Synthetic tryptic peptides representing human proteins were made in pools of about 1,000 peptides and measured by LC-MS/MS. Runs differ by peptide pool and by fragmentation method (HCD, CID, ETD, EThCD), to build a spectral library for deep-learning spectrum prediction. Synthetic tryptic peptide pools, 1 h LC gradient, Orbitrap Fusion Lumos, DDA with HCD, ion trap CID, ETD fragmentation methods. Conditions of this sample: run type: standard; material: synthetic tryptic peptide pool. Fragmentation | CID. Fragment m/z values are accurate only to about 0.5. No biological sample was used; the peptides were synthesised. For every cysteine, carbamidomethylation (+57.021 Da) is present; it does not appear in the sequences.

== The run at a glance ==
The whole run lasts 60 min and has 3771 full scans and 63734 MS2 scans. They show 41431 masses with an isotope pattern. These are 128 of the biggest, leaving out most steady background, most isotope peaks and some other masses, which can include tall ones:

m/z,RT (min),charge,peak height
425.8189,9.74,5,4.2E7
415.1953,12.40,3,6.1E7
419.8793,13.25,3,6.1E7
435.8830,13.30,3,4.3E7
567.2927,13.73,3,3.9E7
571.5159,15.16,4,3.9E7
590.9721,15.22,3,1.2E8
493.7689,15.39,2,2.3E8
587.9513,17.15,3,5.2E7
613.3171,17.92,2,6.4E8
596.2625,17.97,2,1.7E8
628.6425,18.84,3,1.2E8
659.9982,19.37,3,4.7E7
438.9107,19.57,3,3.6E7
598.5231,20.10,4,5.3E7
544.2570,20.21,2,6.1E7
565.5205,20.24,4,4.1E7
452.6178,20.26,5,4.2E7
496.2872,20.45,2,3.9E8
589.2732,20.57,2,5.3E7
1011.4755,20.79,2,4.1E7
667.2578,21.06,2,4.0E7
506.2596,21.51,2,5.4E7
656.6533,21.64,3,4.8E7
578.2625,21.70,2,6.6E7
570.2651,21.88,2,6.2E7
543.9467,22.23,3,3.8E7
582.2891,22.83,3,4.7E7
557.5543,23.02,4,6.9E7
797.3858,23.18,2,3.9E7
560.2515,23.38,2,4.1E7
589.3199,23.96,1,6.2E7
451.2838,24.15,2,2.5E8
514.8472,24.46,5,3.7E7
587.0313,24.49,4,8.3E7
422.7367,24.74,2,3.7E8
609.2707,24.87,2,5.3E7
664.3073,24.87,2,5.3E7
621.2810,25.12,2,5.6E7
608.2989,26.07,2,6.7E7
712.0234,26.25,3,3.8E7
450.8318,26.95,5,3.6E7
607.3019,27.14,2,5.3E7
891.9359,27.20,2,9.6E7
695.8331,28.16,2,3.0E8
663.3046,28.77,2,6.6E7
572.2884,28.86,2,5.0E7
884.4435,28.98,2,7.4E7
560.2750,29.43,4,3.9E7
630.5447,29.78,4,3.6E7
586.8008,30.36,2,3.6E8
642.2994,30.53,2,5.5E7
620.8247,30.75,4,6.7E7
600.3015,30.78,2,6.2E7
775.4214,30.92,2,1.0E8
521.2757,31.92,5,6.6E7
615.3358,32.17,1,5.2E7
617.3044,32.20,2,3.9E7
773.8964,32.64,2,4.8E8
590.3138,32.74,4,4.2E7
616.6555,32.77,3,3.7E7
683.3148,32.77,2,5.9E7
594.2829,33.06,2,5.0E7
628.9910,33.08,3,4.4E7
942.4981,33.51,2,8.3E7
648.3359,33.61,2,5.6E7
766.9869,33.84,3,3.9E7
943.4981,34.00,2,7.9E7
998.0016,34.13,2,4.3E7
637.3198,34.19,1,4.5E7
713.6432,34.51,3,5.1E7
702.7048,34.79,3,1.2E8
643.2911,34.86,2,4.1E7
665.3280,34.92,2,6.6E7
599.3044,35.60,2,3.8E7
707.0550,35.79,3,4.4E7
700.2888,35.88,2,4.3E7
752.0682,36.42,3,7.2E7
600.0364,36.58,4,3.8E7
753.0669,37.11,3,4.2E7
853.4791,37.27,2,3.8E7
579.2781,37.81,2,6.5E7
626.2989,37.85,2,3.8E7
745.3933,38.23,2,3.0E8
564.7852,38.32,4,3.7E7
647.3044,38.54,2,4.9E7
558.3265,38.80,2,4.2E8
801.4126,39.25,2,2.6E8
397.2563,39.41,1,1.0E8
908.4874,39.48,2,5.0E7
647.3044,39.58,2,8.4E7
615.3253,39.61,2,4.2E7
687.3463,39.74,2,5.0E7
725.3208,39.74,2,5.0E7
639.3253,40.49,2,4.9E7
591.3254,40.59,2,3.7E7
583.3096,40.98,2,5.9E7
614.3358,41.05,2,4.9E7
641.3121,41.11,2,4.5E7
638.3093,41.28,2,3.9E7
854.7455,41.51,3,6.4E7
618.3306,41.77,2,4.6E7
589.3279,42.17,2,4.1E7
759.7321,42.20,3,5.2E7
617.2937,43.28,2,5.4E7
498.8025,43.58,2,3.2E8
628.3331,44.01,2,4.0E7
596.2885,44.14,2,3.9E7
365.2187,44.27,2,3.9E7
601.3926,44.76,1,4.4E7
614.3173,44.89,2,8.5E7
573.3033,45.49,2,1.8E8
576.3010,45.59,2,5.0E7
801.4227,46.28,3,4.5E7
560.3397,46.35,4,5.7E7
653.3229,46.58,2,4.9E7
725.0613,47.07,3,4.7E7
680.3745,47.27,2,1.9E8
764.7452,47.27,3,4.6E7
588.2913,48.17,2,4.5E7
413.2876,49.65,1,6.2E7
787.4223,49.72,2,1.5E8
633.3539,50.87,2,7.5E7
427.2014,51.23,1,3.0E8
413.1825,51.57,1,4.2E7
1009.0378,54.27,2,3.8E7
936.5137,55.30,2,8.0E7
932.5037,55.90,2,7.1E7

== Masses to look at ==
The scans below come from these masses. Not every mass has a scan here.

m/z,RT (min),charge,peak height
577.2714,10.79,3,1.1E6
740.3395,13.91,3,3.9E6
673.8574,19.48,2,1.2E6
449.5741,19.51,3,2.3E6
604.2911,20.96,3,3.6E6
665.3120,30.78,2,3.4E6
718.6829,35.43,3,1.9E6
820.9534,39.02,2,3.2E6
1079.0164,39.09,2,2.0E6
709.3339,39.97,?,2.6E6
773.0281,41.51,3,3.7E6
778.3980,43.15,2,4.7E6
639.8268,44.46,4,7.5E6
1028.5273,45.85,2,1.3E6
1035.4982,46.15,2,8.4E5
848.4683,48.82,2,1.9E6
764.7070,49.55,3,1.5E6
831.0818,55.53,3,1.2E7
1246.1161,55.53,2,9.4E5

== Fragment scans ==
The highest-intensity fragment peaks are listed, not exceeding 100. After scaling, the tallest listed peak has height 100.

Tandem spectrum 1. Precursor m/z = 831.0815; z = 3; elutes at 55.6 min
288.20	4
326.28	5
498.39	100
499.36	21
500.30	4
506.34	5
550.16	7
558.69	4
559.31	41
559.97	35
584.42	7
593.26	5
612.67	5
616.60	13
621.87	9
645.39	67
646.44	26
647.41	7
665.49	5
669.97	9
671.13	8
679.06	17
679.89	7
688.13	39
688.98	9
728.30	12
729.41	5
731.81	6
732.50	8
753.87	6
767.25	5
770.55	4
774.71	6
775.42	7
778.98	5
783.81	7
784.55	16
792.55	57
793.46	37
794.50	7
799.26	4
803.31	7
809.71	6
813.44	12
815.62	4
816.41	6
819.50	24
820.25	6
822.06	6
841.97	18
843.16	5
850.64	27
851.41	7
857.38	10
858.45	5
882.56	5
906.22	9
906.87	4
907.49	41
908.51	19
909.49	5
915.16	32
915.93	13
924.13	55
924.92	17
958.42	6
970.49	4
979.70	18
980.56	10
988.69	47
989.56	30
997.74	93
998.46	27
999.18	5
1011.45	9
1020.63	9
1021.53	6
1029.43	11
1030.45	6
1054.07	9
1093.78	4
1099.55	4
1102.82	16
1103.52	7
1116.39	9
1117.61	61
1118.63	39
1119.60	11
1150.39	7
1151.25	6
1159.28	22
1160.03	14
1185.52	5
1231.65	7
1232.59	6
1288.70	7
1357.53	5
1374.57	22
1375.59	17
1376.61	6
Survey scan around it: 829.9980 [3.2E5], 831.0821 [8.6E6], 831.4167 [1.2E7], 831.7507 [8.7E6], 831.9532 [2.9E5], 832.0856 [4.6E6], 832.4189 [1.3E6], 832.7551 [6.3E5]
Peak identities: 288.20 y2, 498.39 y4, 499.36 y4 13C, 558.69 b10^2, 621.87 b12-H2O^2, 645.39 y5, 646.44 y5 13C, 688.13 b13^2 or y12^2, 728.30 b6, 729.41 b6 13C, 731.81 y13^2, 775.42 y6-NH3, 792.55 y6, 793.46 y6 13C, 850.64 b16^2, 857.38 b7, 858.45 b7 13C, 882.56 y16^2, 907.49 y7, 908.51 y7 13C, 924.13 b17^2, 958.42 b8, 997.74 b18^2, 1011.45 b9-H2O, 1020.63 y8, 1021.53 y8 13C, 1029.43 b9, 1030.45 b9 13C, 1102.82 b20^2, 1116.39 b10, 1117.61 y9, 1118.63 y9 13C, 1159.28 b21^2, 1185.52 b11-H2O, 1231.65 y10, 1232.59 y10 13C, 1288.70 y11, 1374.57 b13, 1375.59 b13 13C
Interpretation: NTHEFVETASSGNPLDFFPILR
P(correct): 99%

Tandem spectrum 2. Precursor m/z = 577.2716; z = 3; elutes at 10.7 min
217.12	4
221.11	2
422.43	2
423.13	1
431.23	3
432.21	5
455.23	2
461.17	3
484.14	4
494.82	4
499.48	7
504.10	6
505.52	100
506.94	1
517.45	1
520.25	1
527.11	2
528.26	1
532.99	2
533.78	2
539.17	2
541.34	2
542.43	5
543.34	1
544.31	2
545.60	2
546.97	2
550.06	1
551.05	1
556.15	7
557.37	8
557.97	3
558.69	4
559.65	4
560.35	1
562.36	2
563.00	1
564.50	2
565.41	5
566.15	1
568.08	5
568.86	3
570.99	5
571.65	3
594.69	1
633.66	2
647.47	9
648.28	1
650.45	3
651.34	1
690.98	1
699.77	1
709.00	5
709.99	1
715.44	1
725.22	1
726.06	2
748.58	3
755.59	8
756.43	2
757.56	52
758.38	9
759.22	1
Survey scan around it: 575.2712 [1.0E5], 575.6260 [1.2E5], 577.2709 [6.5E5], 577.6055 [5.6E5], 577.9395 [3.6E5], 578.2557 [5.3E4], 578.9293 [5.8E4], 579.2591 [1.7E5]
Peak identities: 217.12 b2, 221.11 y2, 431.23 y4, 505.52 y13^3, 650.45 b11^2, 709.00 y12^2, 755.59 b13^2, 757.56 y13^2
Interpretation: TDPPKTHM[Oxidation]THHPISD
P(correct): 99%

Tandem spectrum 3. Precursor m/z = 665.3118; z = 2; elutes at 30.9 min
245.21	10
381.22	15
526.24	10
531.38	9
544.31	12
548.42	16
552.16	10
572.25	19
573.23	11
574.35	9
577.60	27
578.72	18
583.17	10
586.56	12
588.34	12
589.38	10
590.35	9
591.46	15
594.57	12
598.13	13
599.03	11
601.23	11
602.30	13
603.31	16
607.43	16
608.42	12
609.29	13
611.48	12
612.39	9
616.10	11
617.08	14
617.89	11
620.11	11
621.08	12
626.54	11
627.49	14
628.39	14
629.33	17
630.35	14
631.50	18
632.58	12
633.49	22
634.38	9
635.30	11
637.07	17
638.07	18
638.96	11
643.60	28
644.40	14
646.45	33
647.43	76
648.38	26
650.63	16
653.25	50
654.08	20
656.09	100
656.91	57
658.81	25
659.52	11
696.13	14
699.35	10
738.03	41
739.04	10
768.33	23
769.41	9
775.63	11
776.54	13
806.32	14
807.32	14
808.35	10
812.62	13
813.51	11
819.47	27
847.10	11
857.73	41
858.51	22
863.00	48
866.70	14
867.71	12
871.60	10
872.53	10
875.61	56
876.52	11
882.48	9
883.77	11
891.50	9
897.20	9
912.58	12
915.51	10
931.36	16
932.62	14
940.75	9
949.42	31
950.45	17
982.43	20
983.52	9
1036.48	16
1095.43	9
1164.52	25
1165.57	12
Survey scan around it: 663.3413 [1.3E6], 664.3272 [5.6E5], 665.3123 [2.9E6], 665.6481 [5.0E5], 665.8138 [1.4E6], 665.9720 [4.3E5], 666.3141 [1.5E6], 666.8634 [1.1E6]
Peak identities: 381.22 y3, 526.24 y4-H2O, 544.31 b5-H2O or y4, 548.42 y9^2, 656.09 precursor-H2O^2, 699.35 b6, 768.33 y6, 769.41 y6 13C, 949.42 b8, 950.45 b8 13C, 982.43 y8, 983.52 y8 13C, 1036.48 b9, 1095.43 y9, 1164.52 b10, 1165.57 b10 13C
Interpretation: AYLTIHSYSQM[Oxidation]
P(correct): 99%

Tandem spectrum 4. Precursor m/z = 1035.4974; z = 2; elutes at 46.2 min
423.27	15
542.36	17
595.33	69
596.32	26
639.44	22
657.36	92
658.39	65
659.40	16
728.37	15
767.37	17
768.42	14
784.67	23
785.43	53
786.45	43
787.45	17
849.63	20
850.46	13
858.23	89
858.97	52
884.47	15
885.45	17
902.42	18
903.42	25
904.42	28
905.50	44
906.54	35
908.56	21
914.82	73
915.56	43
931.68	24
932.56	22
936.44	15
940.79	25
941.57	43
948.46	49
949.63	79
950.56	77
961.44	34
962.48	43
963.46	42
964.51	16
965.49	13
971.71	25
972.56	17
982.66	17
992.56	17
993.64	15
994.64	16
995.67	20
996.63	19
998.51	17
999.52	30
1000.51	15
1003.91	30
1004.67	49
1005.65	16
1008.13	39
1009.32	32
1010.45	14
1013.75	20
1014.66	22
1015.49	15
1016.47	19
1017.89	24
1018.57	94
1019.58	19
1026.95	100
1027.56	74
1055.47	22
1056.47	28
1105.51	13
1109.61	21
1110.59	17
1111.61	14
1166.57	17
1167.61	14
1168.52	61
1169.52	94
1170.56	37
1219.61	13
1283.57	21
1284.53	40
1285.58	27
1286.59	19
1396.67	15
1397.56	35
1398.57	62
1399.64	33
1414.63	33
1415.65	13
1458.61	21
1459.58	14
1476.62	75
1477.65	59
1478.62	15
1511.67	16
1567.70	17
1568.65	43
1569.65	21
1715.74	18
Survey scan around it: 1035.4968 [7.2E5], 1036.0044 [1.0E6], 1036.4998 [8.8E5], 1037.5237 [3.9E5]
Peak identities: 542.36 b5-H2O or y4-H2O, 657.36 y5, 728.37 y6, 767.37 y7-H2O, 784.67 y14^2, 785.43 y7, 858.23 y15^2, 884.47 b8-H2O, 885.45 b8-NH3, 902.42 b8, 914.82 y16^2, 948.46 y8, 1026.95 precursor-H2O^2, 1105.51 b10-NH3, 1168.52 y10, 1283.57 y11, 1396.67 b13-NH3, 1397.56 y12, 1567.70 y14
Interpretation: EIIFGLNDGYYGAPFEHK
P(correct): 90%

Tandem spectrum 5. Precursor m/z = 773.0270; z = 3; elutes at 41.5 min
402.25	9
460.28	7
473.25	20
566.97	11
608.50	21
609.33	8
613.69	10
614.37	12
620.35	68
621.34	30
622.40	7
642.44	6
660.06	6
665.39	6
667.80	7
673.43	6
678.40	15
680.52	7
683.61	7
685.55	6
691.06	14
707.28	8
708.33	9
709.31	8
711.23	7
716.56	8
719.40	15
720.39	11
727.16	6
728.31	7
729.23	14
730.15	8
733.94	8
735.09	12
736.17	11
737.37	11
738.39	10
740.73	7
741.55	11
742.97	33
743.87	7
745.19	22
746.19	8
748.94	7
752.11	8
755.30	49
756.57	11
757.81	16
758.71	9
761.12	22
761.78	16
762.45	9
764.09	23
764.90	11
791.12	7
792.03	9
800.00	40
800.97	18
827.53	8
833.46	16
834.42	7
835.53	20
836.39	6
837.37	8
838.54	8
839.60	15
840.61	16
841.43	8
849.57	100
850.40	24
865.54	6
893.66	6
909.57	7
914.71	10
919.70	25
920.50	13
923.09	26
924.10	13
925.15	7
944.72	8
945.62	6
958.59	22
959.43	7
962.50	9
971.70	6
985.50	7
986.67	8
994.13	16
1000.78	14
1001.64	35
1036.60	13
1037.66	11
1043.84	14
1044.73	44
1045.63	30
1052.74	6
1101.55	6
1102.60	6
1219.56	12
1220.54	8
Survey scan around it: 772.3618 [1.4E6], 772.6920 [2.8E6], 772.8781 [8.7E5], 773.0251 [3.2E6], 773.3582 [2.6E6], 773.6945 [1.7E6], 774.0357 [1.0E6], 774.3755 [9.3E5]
Peak identities: 402.25 y4, 473.25 y5, 613.69 b10^2, 620.35 y6, 621.34 y6 13C, 678.40 b11^2, 719.40 y7, 742.97 b12^2, 800.00 b13^2, 833.46 y8, 834.42 y8 13C, 849.57 b14^2, 923.09 b15^2, 958.59 b16^2, 962.50 y9, 994.13 b17^2, 1001.64 y17^2, 1043.84 b18^2, 1044.73 y18^2, 1101.55 y19^2
Interpretation: DISIHHFTCDEENVFAAVGR
P(correct): 99%

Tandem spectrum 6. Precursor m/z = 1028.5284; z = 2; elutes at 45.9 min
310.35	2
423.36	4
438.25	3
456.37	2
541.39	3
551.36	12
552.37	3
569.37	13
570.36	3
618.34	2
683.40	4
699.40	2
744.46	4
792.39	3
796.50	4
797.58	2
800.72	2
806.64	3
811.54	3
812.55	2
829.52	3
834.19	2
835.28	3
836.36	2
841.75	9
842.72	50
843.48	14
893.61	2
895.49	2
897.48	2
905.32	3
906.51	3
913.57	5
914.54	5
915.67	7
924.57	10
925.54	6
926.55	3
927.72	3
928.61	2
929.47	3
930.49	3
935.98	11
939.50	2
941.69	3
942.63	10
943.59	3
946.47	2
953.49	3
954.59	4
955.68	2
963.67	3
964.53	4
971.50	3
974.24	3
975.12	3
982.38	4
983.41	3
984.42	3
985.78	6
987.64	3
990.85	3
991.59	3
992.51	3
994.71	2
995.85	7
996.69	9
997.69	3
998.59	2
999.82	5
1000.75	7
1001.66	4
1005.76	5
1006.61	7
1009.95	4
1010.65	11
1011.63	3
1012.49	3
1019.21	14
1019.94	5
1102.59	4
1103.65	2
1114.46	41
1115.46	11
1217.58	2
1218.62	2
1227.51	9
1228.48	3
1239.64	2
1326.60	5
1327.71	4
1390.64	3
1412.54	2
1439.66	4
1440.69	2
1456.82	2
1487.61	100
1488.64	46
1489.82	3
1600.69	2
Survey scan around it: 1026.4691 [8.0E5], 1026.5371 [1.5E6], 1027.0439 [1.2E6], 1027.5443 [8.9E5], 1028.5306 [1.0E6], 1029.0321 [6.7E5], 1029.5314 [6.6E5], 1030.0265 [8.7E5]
Peak identities: 438.25 b4-H2O, 456.37 b4, 541.39 a5, 551.36 b5-H2O, 569.37 b5, 570.36 b5 13C, 699.40 y6, 811.54 b7-H2O, 829.52 b7, 842.72 y15-H2O^2, 914.54 a8, 924.57 b8-H2O, 942.63 b8, 943.59 b8 13C, 1019.21 precursor-H2O^2, 1114.46 y10, 1115.46 y10 13C, 1227.51 y11, 1228.48 y11 13C, 1390.64 y12, 1439.66 b13-NH3, 1440.69 b13-NH3 13C, 1456.82 b13, 1487.61 y13, 1488.64 y13 13C, 1600.69 y14
Interpretation: LLQTLPYLPSCAVQCHVG
P(correct): 90%

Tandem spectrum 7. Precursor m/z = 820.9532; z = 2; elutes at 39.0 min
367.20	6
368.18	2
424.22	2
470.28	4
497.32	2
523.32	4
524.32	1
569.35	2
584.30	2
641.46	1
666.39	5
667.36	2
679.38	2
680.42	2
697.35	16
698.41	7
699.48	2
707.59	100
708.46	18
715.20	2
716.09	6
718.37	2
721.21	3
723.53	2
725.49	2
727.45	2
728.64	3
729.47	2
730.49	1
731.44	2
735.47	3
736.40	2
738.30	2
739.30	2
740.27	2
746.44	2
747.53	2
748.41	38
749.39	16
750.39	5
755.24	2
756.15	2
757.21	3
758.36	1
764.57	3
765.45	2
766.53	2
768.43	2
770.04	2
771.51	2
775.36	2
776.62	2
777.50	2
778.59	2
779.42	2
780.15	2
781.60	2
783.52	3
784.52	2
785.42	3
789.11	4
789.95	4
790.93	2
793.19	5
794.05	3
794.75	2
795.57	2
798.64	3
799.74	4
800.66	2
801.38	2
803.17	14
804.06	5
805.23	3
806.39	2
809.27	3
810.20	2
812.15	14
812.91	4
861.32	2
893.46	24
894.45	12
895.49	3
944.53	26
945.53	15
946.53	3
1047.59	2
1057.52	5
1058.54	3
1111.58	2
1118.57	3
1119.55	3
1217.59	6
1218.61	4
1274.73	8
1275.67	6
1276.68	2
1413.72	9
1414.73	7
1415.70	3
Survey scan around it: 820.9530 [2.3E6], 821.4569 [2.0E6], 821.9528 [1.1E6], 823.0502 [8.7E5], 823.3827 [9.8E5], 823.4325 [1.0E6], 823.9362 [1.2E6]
Peak identities: 367.20 y4, 368.18 y4 13C, 523.32 y5, 524.32 y5 13C, 584.30 b5, 679.38 b6-H2O, 697.35 b6, 698.41 b6 13C, 707.59 y14^2, 748.41 y8, 749.39 y8 13C, 771.51 y15^2, 777.50 b7-NH3, 812.15 precursor-H2O^2, 893.46 b8, 894.45 b8 13C, 944.53 y10, 945.53 y10 13C, 1047.59 b10, 1057.52 y11, 1058.54 y11 13C, 1118.57 b11, 1119.55 b11 13C, 1217.59 y12, 1218.61 y12 13C, 1274.73 b12, 1275.67 b12 13C, 1413.72 y14, 1414.73 y14 13C
Interpretation: VQPVCLPVPGARPPPG
P(correct): 99%

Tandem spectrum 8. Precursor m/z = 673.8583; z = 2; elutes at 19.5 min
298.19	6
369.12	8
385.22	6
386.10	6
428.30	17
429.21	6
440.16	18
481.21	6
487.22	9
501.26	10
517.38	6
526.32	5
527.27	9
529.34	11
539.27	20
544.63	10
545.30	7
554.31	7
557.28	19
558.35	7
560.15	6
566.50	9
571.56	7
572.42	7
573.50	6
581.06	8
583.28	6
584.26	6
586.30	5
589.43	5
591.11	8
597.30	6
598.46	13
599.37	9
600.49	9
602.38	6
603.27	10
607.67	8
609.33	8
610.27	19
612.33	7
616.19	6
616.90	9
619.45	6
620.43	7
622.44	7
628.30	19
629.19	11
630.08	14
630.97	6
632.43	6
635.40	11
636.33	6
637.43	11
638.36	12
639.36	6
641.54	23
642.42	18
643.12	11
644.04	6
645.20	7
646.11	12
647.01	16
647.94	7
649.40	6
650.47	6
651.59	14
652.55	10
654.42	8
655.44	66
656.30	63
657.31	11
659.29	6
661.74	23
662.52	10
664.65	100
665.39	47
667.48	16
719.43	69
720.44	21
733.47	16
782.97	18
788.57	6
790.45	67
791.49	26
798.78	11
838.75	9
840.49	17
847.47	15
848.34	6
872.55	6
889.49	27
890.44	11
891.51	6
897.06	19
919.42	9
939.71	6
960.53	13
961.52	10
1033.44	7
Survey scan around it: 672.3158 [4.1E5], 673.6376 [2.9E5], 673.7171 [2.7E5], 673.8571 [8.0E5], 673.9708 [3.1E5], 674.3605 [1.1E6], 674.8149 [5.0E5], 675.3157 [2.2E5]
Peak identities: 298.19 b3-H2O, 369.12 b4-H2O, 428.30 y4, 429.21 y4 13C, 440.16 b5-H2O, 529.34 a6, 539.27 b6-H2O, 557.28 b6, 558.35 b6 13C, 609.33 y13^2, 610.27 b7-H2O, 622.44 y6, 628.30 b7, 664.65 precursor-H2O^2, 719.43 y7, 720.44 y7 13C, 790.45 y8, 791.49 y8 13C, 872.55 y9-NH3, 889.49 y9, 890.44 y9 13C, 919.42 b10, 960.53 y10, 961.52 y10 13C
Interpretation: EEGAAVAPGHPLAK
P(correct): 99%

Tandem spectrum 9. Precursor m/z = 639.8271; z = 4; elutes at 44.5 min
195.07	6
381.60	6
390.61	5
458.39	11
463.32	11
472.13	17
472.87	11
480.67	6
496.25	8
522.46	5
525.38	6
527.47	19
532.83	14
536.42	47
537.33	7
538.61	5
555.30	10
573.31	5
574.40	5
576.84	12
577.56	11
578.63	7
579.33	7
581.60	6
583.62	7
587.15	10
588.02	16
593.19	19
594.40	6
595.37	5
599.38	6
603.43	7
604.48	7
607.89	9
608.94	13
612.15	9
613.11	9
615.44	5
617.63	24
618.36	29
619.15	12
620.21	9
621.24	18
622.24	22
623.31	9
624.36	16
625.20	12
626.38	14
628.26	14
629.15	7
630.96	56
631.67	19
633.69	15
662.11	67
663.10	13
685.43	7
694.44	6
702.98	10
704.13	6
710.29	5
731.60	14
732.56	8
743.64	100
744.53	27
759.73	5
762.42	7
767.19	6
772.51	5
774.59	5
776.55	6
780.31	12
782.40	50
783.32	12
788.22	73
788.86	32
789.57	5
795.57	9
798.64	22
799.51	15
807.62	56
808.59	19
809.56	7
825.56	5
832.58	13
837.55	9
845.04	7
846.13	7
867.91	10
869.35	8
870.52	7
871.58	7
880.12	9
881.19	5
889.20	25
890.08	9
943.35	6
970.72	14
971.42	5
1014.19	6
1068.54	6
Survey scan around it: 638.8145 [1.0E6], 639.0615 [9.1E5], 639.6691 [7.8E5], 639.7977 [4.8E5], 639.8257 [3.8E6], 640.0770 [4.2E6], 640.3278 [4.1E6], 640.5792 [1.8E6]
Peak identities: 195.07 b2, 472.13 b8^2, 496.25 y13^3, 525.38 y4, 536.42 b9^2, 576.84 y10^2, 593.19 y15^3, 633.69 y11^2, 662.11 y12^2, 685.43 y5, 702.98 b12^2, 731.60 b13^2, 743.64 y13^2, 762.42 b7-H2O, 780.31 b7, 788.22 b14^2 or y20^3, 807.62 y14^2, 869.35 y7, 880.12 b16^2, 889.20 y15^2, 943.35 b8, 970.72 y16^2, 1014.19 y17^2
Interpretation: GHPHTSYYQYGLGILALCLHQK
P(correct): 99%

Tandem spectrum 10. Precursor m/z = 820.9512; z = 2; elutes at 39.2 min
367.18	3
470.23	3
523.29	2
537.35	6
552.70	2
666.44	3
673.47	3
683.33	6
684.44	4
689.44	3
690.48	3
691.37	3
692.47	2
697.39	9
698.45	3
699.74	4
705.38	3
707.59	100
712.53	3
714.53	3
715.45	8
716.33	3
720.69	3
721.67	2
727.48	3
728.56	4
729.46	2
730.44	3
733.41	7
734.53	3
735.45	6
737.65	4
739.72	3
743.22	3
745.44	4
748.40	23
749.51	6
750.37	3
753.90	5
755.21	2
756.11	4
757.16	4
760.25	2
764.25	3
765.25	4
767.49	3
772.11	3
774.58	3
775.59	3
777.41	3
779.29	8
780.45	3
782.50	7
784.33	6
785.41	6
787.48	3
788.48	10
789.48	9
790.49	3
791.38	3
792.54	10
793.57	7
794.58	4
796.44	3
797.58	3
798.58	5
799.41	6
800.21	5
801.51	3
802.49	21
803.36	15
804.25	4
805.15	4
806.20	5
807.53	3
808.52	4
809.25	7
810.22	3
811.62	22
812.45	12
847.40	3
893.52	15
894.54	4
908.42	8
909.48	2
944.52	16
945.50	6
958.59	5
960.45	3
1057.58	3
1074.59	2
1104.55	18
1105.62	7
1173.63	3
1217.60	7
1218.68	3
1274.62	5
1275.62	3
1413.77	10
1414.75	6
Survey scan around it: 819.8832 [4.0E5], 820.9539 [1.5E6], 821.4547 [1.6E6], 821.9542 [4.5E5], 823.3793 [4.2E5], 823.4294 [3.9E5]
Same precursor as scan 7 and at about the same time. Shared peaks include scan 7's y4, y5, y8, y10, y11, y12, y14 and y14^2.
Peak identities: 367.18 y4, 523.29 y5, 697.39 b6, 698.45 b6 13C, 707.59 y14^2, 748.40 y8, 749.51 y8 13C, 777.41 b7-NH3, 847.40 y9, 893.52 b8, 894.54 b8 13C, 944.52 y10, 945.50 y10 13C, 1057.58 y11, 1217.60 y12, 1218.68 y12 13C, 1274.62 b12, 1275.62 b12 13C, 1413.77 y14, 1414.75 y14 13C
Interpretation: VQPVCLPVPGARPPPG
P(correct): 90%
Runners-up: VQPVLCPVPGARPPPG 5%

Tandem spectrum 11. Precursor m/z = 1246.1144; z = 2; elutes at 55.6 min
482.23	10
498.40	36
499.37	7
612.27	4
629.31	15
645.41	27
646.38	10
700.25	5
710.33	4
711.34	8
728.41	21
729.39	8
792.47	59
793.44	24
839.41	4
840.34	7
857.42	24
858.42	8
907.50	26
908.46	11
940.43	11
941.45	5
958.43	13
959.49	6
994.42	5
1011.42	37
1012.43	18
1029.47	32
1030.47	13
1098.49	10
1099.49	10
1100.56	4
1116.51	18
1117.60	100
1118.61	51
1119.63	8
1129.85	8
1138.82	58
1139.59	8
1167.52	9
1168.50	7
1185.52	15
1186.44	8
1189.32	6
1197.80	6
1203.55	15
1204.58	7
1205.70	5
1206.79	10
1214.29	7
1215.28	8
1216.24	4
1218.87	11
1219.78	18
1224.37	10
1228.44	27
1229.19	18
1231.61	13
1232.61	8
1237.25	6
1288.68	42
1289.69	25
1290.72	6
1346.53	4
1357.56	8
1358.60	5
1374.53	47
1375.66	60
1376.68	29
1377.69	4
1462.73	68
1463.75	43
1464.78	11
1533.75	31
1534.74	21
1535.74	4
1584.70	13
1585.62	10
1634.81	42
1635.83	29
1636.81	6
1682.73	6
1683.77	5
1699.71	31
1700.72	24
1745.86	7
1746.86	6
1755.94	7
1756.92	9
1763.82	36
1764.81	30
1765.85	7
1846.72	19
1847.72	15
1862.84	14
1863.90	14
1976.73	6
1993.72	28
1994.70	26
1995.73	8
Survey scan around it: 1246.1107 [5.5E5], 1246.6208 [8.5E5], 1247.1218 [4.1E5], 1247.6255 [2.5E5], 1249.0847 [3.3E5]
Same neutral mass as scan 1, at another charge and at about the same time. Recurring here: scan 1's b13, y4, y5, y6, y7, y9, y10 and y11.
Peak identities: 482.23 b4, 498.40 y4, 499.37 y4 13C, 612.27 b5-NH3, 629.31 b5, 645.41 y5, 646.38 y5 13C, 700.25 a6, 710.33 b6-H2O, 711.34 b6-NH3, 728.41 b6, 729.39 b6 13C, 792.47 y6, 793.44 y6 13C, 839.41 b7-H2O, 840.34 b7-NH3, 857.42 b7, 858.42 b7 13C, 907.50 y7, 908.46 y7 13C, 940.43 b8-H2O, 958.43 b8, 959.49 b8 13C, 1011.42 b9-H2O, 1029.47 b9, 1030.47 b9 13C, 1098.49 b10-H2O, 1116.51 b10, 1117.60 y9, 1118.61 y9 13C, 1138.82 y20^2, 1185.52 b11-H2O, 1203.55 b11, 1204.58 b11 13C, 1231.61 y10, 1237.25 precursor-H2O^2, 1288.68 y11, 1289.69 y11 13C, 1346.53 a13, 1357.56 b13-NH3, 1374.53 b13, 1375.66 y12, 1376.68 y12 13C, 1462.73 y13, 1463.75 y13 13C, 1533.75 y14, 1534.74 y14 13C, 1584.70 b15, 1585.62 b15 13C, 1634.81 y15, 1635.83 y15 13C, 1682.73 b16-NH3, 1683.77 b16-NH3 13C, 1699.71 b16, 1700.72 b16 13C, 1745.86 y16-H2O, 1763.82 y16, 1764.81 y16 13C, 1846.72 b17, 1847.72 b17 13C, 1862.84 y17, 1863.90 y17 13C, 1976.73 b18-NH3, 1993.72 b18, 1994.70 b18 13C
Interpretation: NTHEFVETASSGNPLDFFPILR
P(correct): 99%

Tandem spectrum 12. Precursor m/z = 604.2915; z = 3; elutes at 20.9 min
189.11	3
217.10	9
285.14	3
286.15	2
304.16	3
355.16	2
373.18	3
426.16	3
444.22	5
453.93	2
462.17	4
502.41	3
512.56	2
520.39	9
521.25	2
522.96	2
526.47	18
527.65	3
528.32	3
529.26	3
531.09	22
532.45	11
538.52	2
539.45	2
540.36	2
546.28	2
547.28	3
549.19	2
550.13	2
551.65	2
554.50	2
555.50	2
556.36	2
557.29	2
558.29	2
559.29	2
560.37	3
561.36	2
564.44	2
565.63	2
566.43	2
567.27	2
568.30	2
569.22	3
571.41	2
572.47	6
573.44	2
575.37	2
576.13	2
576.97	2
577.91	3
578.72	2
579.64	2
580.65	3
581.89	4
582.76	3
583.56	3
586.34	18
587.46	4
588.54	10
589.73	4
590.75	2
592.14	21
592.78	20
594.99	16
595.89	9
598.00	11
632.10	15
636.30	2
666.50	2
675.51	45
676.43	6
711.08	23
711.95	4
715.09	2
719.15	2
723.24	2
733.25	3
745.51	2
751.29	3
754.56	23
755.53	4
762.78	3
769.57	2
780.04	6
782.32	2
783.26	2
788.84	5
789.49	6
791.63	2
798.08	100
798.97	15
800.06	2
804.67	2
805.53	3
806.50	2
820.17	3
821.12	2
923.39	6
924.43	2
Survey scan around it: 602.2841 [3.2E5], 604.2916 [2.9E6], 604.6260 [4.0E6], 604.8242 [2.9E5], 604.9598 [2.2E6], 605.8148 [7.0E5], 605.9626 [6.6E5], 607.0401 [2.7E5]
Peak identities: 189.11 a2, 217.10 b2, 304.16 b3, 373.18 b4-H2O, 462.17 b5, 531.09 y10^2 or b6-H2O, 532.45 y16^3, 588.54 y11^2, 632.10 y12^2, 675.51 y13^2, 711.08 y14^2, 751.29 b8, 754.56 y15^2, 769.57 y7, 798.08 y16^2
Interpretation: SESSASSDGPHPVITPSR
P(correct): 99%

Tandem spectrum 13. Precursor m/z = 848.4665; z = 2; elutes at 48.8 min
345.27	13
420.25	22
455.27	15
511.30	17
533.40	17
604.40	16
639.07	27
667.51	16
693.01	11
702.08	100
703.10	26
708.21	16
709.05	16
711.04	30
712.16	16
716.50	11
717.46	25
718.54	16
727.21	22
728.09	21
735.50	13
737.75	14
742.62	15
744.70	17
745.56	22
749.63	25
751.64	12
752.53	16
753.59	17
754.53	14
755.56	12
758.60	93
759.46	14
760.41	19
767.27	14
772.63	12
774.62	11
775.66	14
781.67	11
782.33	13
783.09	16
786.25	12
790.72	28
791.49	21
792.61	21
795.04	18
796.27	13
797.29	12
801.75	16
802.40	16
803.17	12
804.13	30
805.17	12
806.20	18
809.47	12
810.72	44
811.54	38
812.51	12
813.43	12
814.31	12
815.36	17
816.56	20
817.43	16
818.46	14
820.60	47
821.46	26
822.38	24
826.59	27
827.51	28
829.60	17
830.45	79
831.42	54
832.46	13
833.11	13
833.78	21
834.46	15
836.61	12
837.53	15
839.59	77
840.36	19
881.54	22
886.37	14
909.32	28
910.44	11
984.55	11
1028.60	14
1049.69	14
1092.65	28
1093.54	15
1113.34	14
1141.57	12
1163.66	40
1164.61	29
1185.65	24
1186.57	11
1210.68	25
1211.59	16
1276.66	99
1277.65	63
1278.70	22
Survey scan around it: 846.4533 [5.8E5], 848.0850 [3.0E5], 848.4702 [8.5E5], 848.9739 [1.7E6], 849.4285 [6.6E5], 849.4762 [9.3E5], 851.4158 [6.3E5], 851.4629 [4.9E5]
Peak identities: 420.25 y5, 533.40 y6, 604.40 y7, 711.04 b15^2, 717.46 y8, 839.59 precursor-H2O^2, 1092.65 b11, 1093.54 b11 13C, 1163.66 b12, 1164.61 b12 13C, 1276.66 b13, 1277.65 b13 13C
Interpretation: ISLVLGGDHSLAIGSISG
P(correct): 99%

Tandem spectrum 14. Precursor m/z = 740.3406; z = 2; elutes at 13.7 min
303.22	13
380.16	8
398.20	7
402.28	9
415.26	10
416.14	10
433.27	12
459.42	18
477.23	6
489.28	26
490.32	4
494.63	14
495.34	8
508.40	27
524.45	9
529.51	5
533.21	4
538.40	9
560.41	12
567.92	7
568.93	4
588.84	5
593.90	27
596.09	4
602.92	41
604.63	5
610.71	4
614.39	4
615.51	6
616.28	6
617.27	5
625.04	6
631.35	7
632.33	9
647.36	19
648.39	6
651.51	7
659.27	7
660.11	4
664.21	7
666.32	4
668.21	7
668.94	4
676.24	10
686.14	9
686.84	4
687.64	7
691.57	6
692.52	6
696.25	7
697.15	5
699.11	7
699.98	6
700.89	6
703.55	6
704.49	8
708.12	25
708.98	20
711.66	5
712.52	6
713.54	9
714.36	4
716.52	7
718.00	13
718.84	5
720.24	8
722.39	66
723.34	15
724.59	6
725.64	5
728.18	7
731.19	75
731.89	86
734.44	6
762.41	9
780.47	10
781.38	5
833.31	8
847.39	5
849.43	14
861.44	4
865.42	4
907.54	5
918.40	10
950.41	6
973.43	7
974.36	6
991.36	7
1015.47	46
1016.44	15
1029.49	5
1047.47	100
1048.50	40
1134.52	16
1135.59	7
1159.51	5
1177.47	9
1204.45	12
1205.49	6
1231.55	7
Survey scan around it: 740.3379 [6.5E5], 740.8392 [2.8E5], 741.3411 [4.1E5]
Peak identities: 303.22 y2, 402.28 y3, 415.26 b5-H2O, 416.14 b5-NH3, 433.27 b5, 489.28 y4, 490.32 y4 13C, 524.45 y10^2, 560.41 y5, 631.35 b7, 647.36 y6, 648.39 y6 13C, 731.19 precursor-H2O^2, 762.41 y7, 833.31 b9, 849.43 y8, 950.41 y9, 973.43 b11-H2O, 991.36 b11, 1029.49 y10-H2O, 1047.47 y10, 1048.50 y10 13C, 1134.52 y11, 1135.59 y11 13C, 1159.51 b13-H2O, 1177.47 b13, 1231.55 y12-NH3
Interpretation: SGSNSPTSDSASVQR
P(correct): 99%

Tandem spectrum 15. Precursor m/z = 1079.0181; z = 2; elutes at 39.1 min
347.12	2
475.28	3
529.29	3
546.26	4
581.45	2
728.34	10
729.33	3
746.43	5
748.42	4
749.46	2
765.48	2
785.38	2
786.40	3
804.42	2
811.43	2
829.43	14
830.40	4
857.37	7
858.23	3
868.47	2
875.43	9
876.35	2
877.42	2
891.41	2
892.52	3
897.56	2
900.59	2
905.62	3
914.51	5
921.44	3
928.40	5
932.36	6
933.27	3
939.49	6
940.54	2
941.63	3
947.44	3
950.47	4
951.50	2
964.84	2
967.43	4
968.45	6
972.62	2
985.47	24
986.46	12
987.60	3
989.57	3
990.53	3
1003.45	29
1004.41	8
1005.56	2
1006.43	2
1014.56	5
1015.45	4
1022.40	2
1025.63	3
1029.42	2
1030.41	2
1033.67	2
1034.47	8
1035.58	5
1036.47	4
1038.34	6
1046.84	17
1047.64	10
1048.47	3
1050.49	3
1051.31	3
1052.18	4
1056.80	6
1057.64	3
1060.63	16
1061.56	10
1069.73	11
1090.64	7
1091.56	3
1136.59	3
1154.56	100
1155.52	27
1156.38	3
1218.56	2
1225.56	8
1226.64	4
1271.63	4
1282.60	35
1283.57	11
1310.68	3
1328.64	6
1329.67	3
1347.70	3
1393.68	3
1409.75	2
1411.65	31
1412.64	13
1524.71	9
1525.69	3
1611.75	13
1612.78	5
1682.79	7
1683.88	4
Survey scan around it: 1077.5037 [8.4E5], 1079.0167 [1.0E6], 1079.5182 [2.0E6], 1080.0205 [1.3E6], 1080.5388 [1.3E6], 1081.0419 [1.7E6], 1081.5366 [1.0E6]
Peak identities: 347.12 b3, 475.28 b4, 546.26 b5, 581.45 y5, 728.34 y6 or b7-H2O, 746.43 b7, 811.43 y7-H2O, 829.43 y7, 830.40 y7 13C, 857.37 b8-H2O, 858.23 b8-H2O 13C, 875.43 b8, 876.35 b8 13C, 928.40 y8, 932.36 b9, 933.27 b9 13C, 985.47 b10-H2O, 986.46 b10-H2O 13C, 1003.45 b10, 1004.41 b10 13C, 1069.73 precursor-H2O^2, 1136.59 y10-H2O, 1154.56 y10, 1155.52 y10 13C, 1225.56 y11, 1226.64 y11 13C, 1282.60 y12, 1283.57 y12 13C, 1328.64 b13, 1329.67 b13 13C, 1393.68 y13-H2O, 1411.65 y13, 1524.71 y14, 1525.69 y14 13C, 1611.75 y15, 1612.78 y15 13C, 1682.79 y16, 1683.88 y16 13C
Interpretation: M[Oxidation]QAQASIEGAPEVTM[Oxidation]SSLFK
P(correct): 99%

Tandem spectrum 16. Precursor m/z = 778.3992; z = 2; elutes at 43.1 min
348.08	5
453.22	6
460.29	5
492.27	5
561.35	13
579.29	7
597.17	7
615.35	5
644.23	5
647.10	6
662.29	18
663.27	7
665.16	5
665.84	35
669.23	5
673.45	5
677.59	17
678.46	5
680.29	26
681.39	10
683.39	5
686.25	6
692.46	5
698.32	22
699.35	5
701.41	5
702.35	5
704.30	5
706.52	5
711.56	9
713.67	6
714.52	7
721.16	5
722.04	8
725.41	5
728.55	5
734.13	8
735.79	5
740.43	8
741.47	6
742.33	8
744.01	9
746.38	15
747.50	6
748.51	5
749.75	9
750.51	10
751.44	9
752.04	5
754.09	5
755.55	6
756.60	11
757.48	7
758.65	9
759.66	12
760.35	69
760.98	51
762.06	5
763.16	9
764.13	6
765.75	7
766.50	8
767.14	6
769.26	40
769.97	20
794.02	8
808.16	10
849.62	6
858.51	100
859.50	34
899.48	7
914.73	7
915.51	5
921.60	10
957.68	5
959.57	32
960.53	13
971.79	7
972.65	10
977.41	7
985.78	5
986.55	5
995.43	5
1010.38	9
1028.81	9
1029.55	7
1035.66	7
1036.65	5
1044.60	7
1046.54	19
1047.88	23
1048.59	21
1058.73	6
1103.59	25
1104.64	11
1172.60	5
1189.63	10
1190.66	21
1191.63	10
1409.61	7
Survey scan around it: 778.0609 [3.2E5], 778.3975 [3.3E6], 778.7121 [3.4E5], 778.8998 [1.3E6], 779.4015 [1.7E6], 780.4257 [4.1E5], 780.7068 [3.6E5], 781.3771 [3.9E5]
Peak identities: 348.08 b3-H2O, 453.22 b4, 460.29 y4, 492.27 b5-H2O, 561.35 y5, 579.29 b6-H2O, 597.17 b6, 677.59 y13^2, 680.29 b7-H2O, 681.39 b7-H2O 13C, 698.32 b7, 699.35 b7 13C, 769.26 precursor-H2O^2, 858.51 y8, 859.50 y8 13C, 959.57 y9, 960.53 y9 13C, 977.41 b10-H2O, 995.43 b10, 1029.55 y10-NH3, 1046.54 y10, 1103.59 y11, 1104.64 y11 13C, 1172.60 y12-H2O, 1190.66 y12, 1191.63 y12 13C, 1409.61 b14
Interpretation: DSYSGSTPSITSLIK
P(correct): 99%

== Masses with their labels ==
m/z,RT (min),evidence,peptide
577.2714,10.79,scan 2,TDPPKTHM[Oxidation]THHPISD
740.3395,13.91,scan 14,SGSNSPTSDSASVQR
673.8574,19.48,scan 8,EEGAAVAPGHPLAK
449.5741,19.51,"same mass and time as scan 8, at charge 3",EEGAAVAPGHPLAK
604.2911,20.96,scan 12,SESSASSDGPHPVITPSR
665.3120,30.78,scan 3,AYLTIHSYSQM[Oxidation]
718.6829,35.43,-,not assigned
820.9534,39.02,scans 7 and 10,VQPVCLPVPGARPPPG
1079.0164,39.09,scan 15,M[Oxidation]QAQASIEGAPEVTM[Oxidation]SSLFK
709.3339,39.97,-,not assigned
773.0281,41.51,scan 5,DISIHHFTCDEENVFAAVGR
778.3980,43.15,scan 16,DSYSGSTPSITSLIK
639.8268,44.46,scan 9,GHPHTSYYQYGLGILALCLHQK
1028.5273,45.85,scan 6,LLQTLPYLPSCAVQCHVG
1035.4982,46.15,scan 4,EIIFGLNDGYYGAPFEHK
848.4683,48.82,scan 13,ISLVLGGDHSLAIGSISG
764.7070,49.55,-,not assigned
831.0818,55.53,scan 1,NTHEFVETASSGNPLDFFPILR
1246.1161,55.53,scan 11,NTHEFVETASSGNPLDFFPILR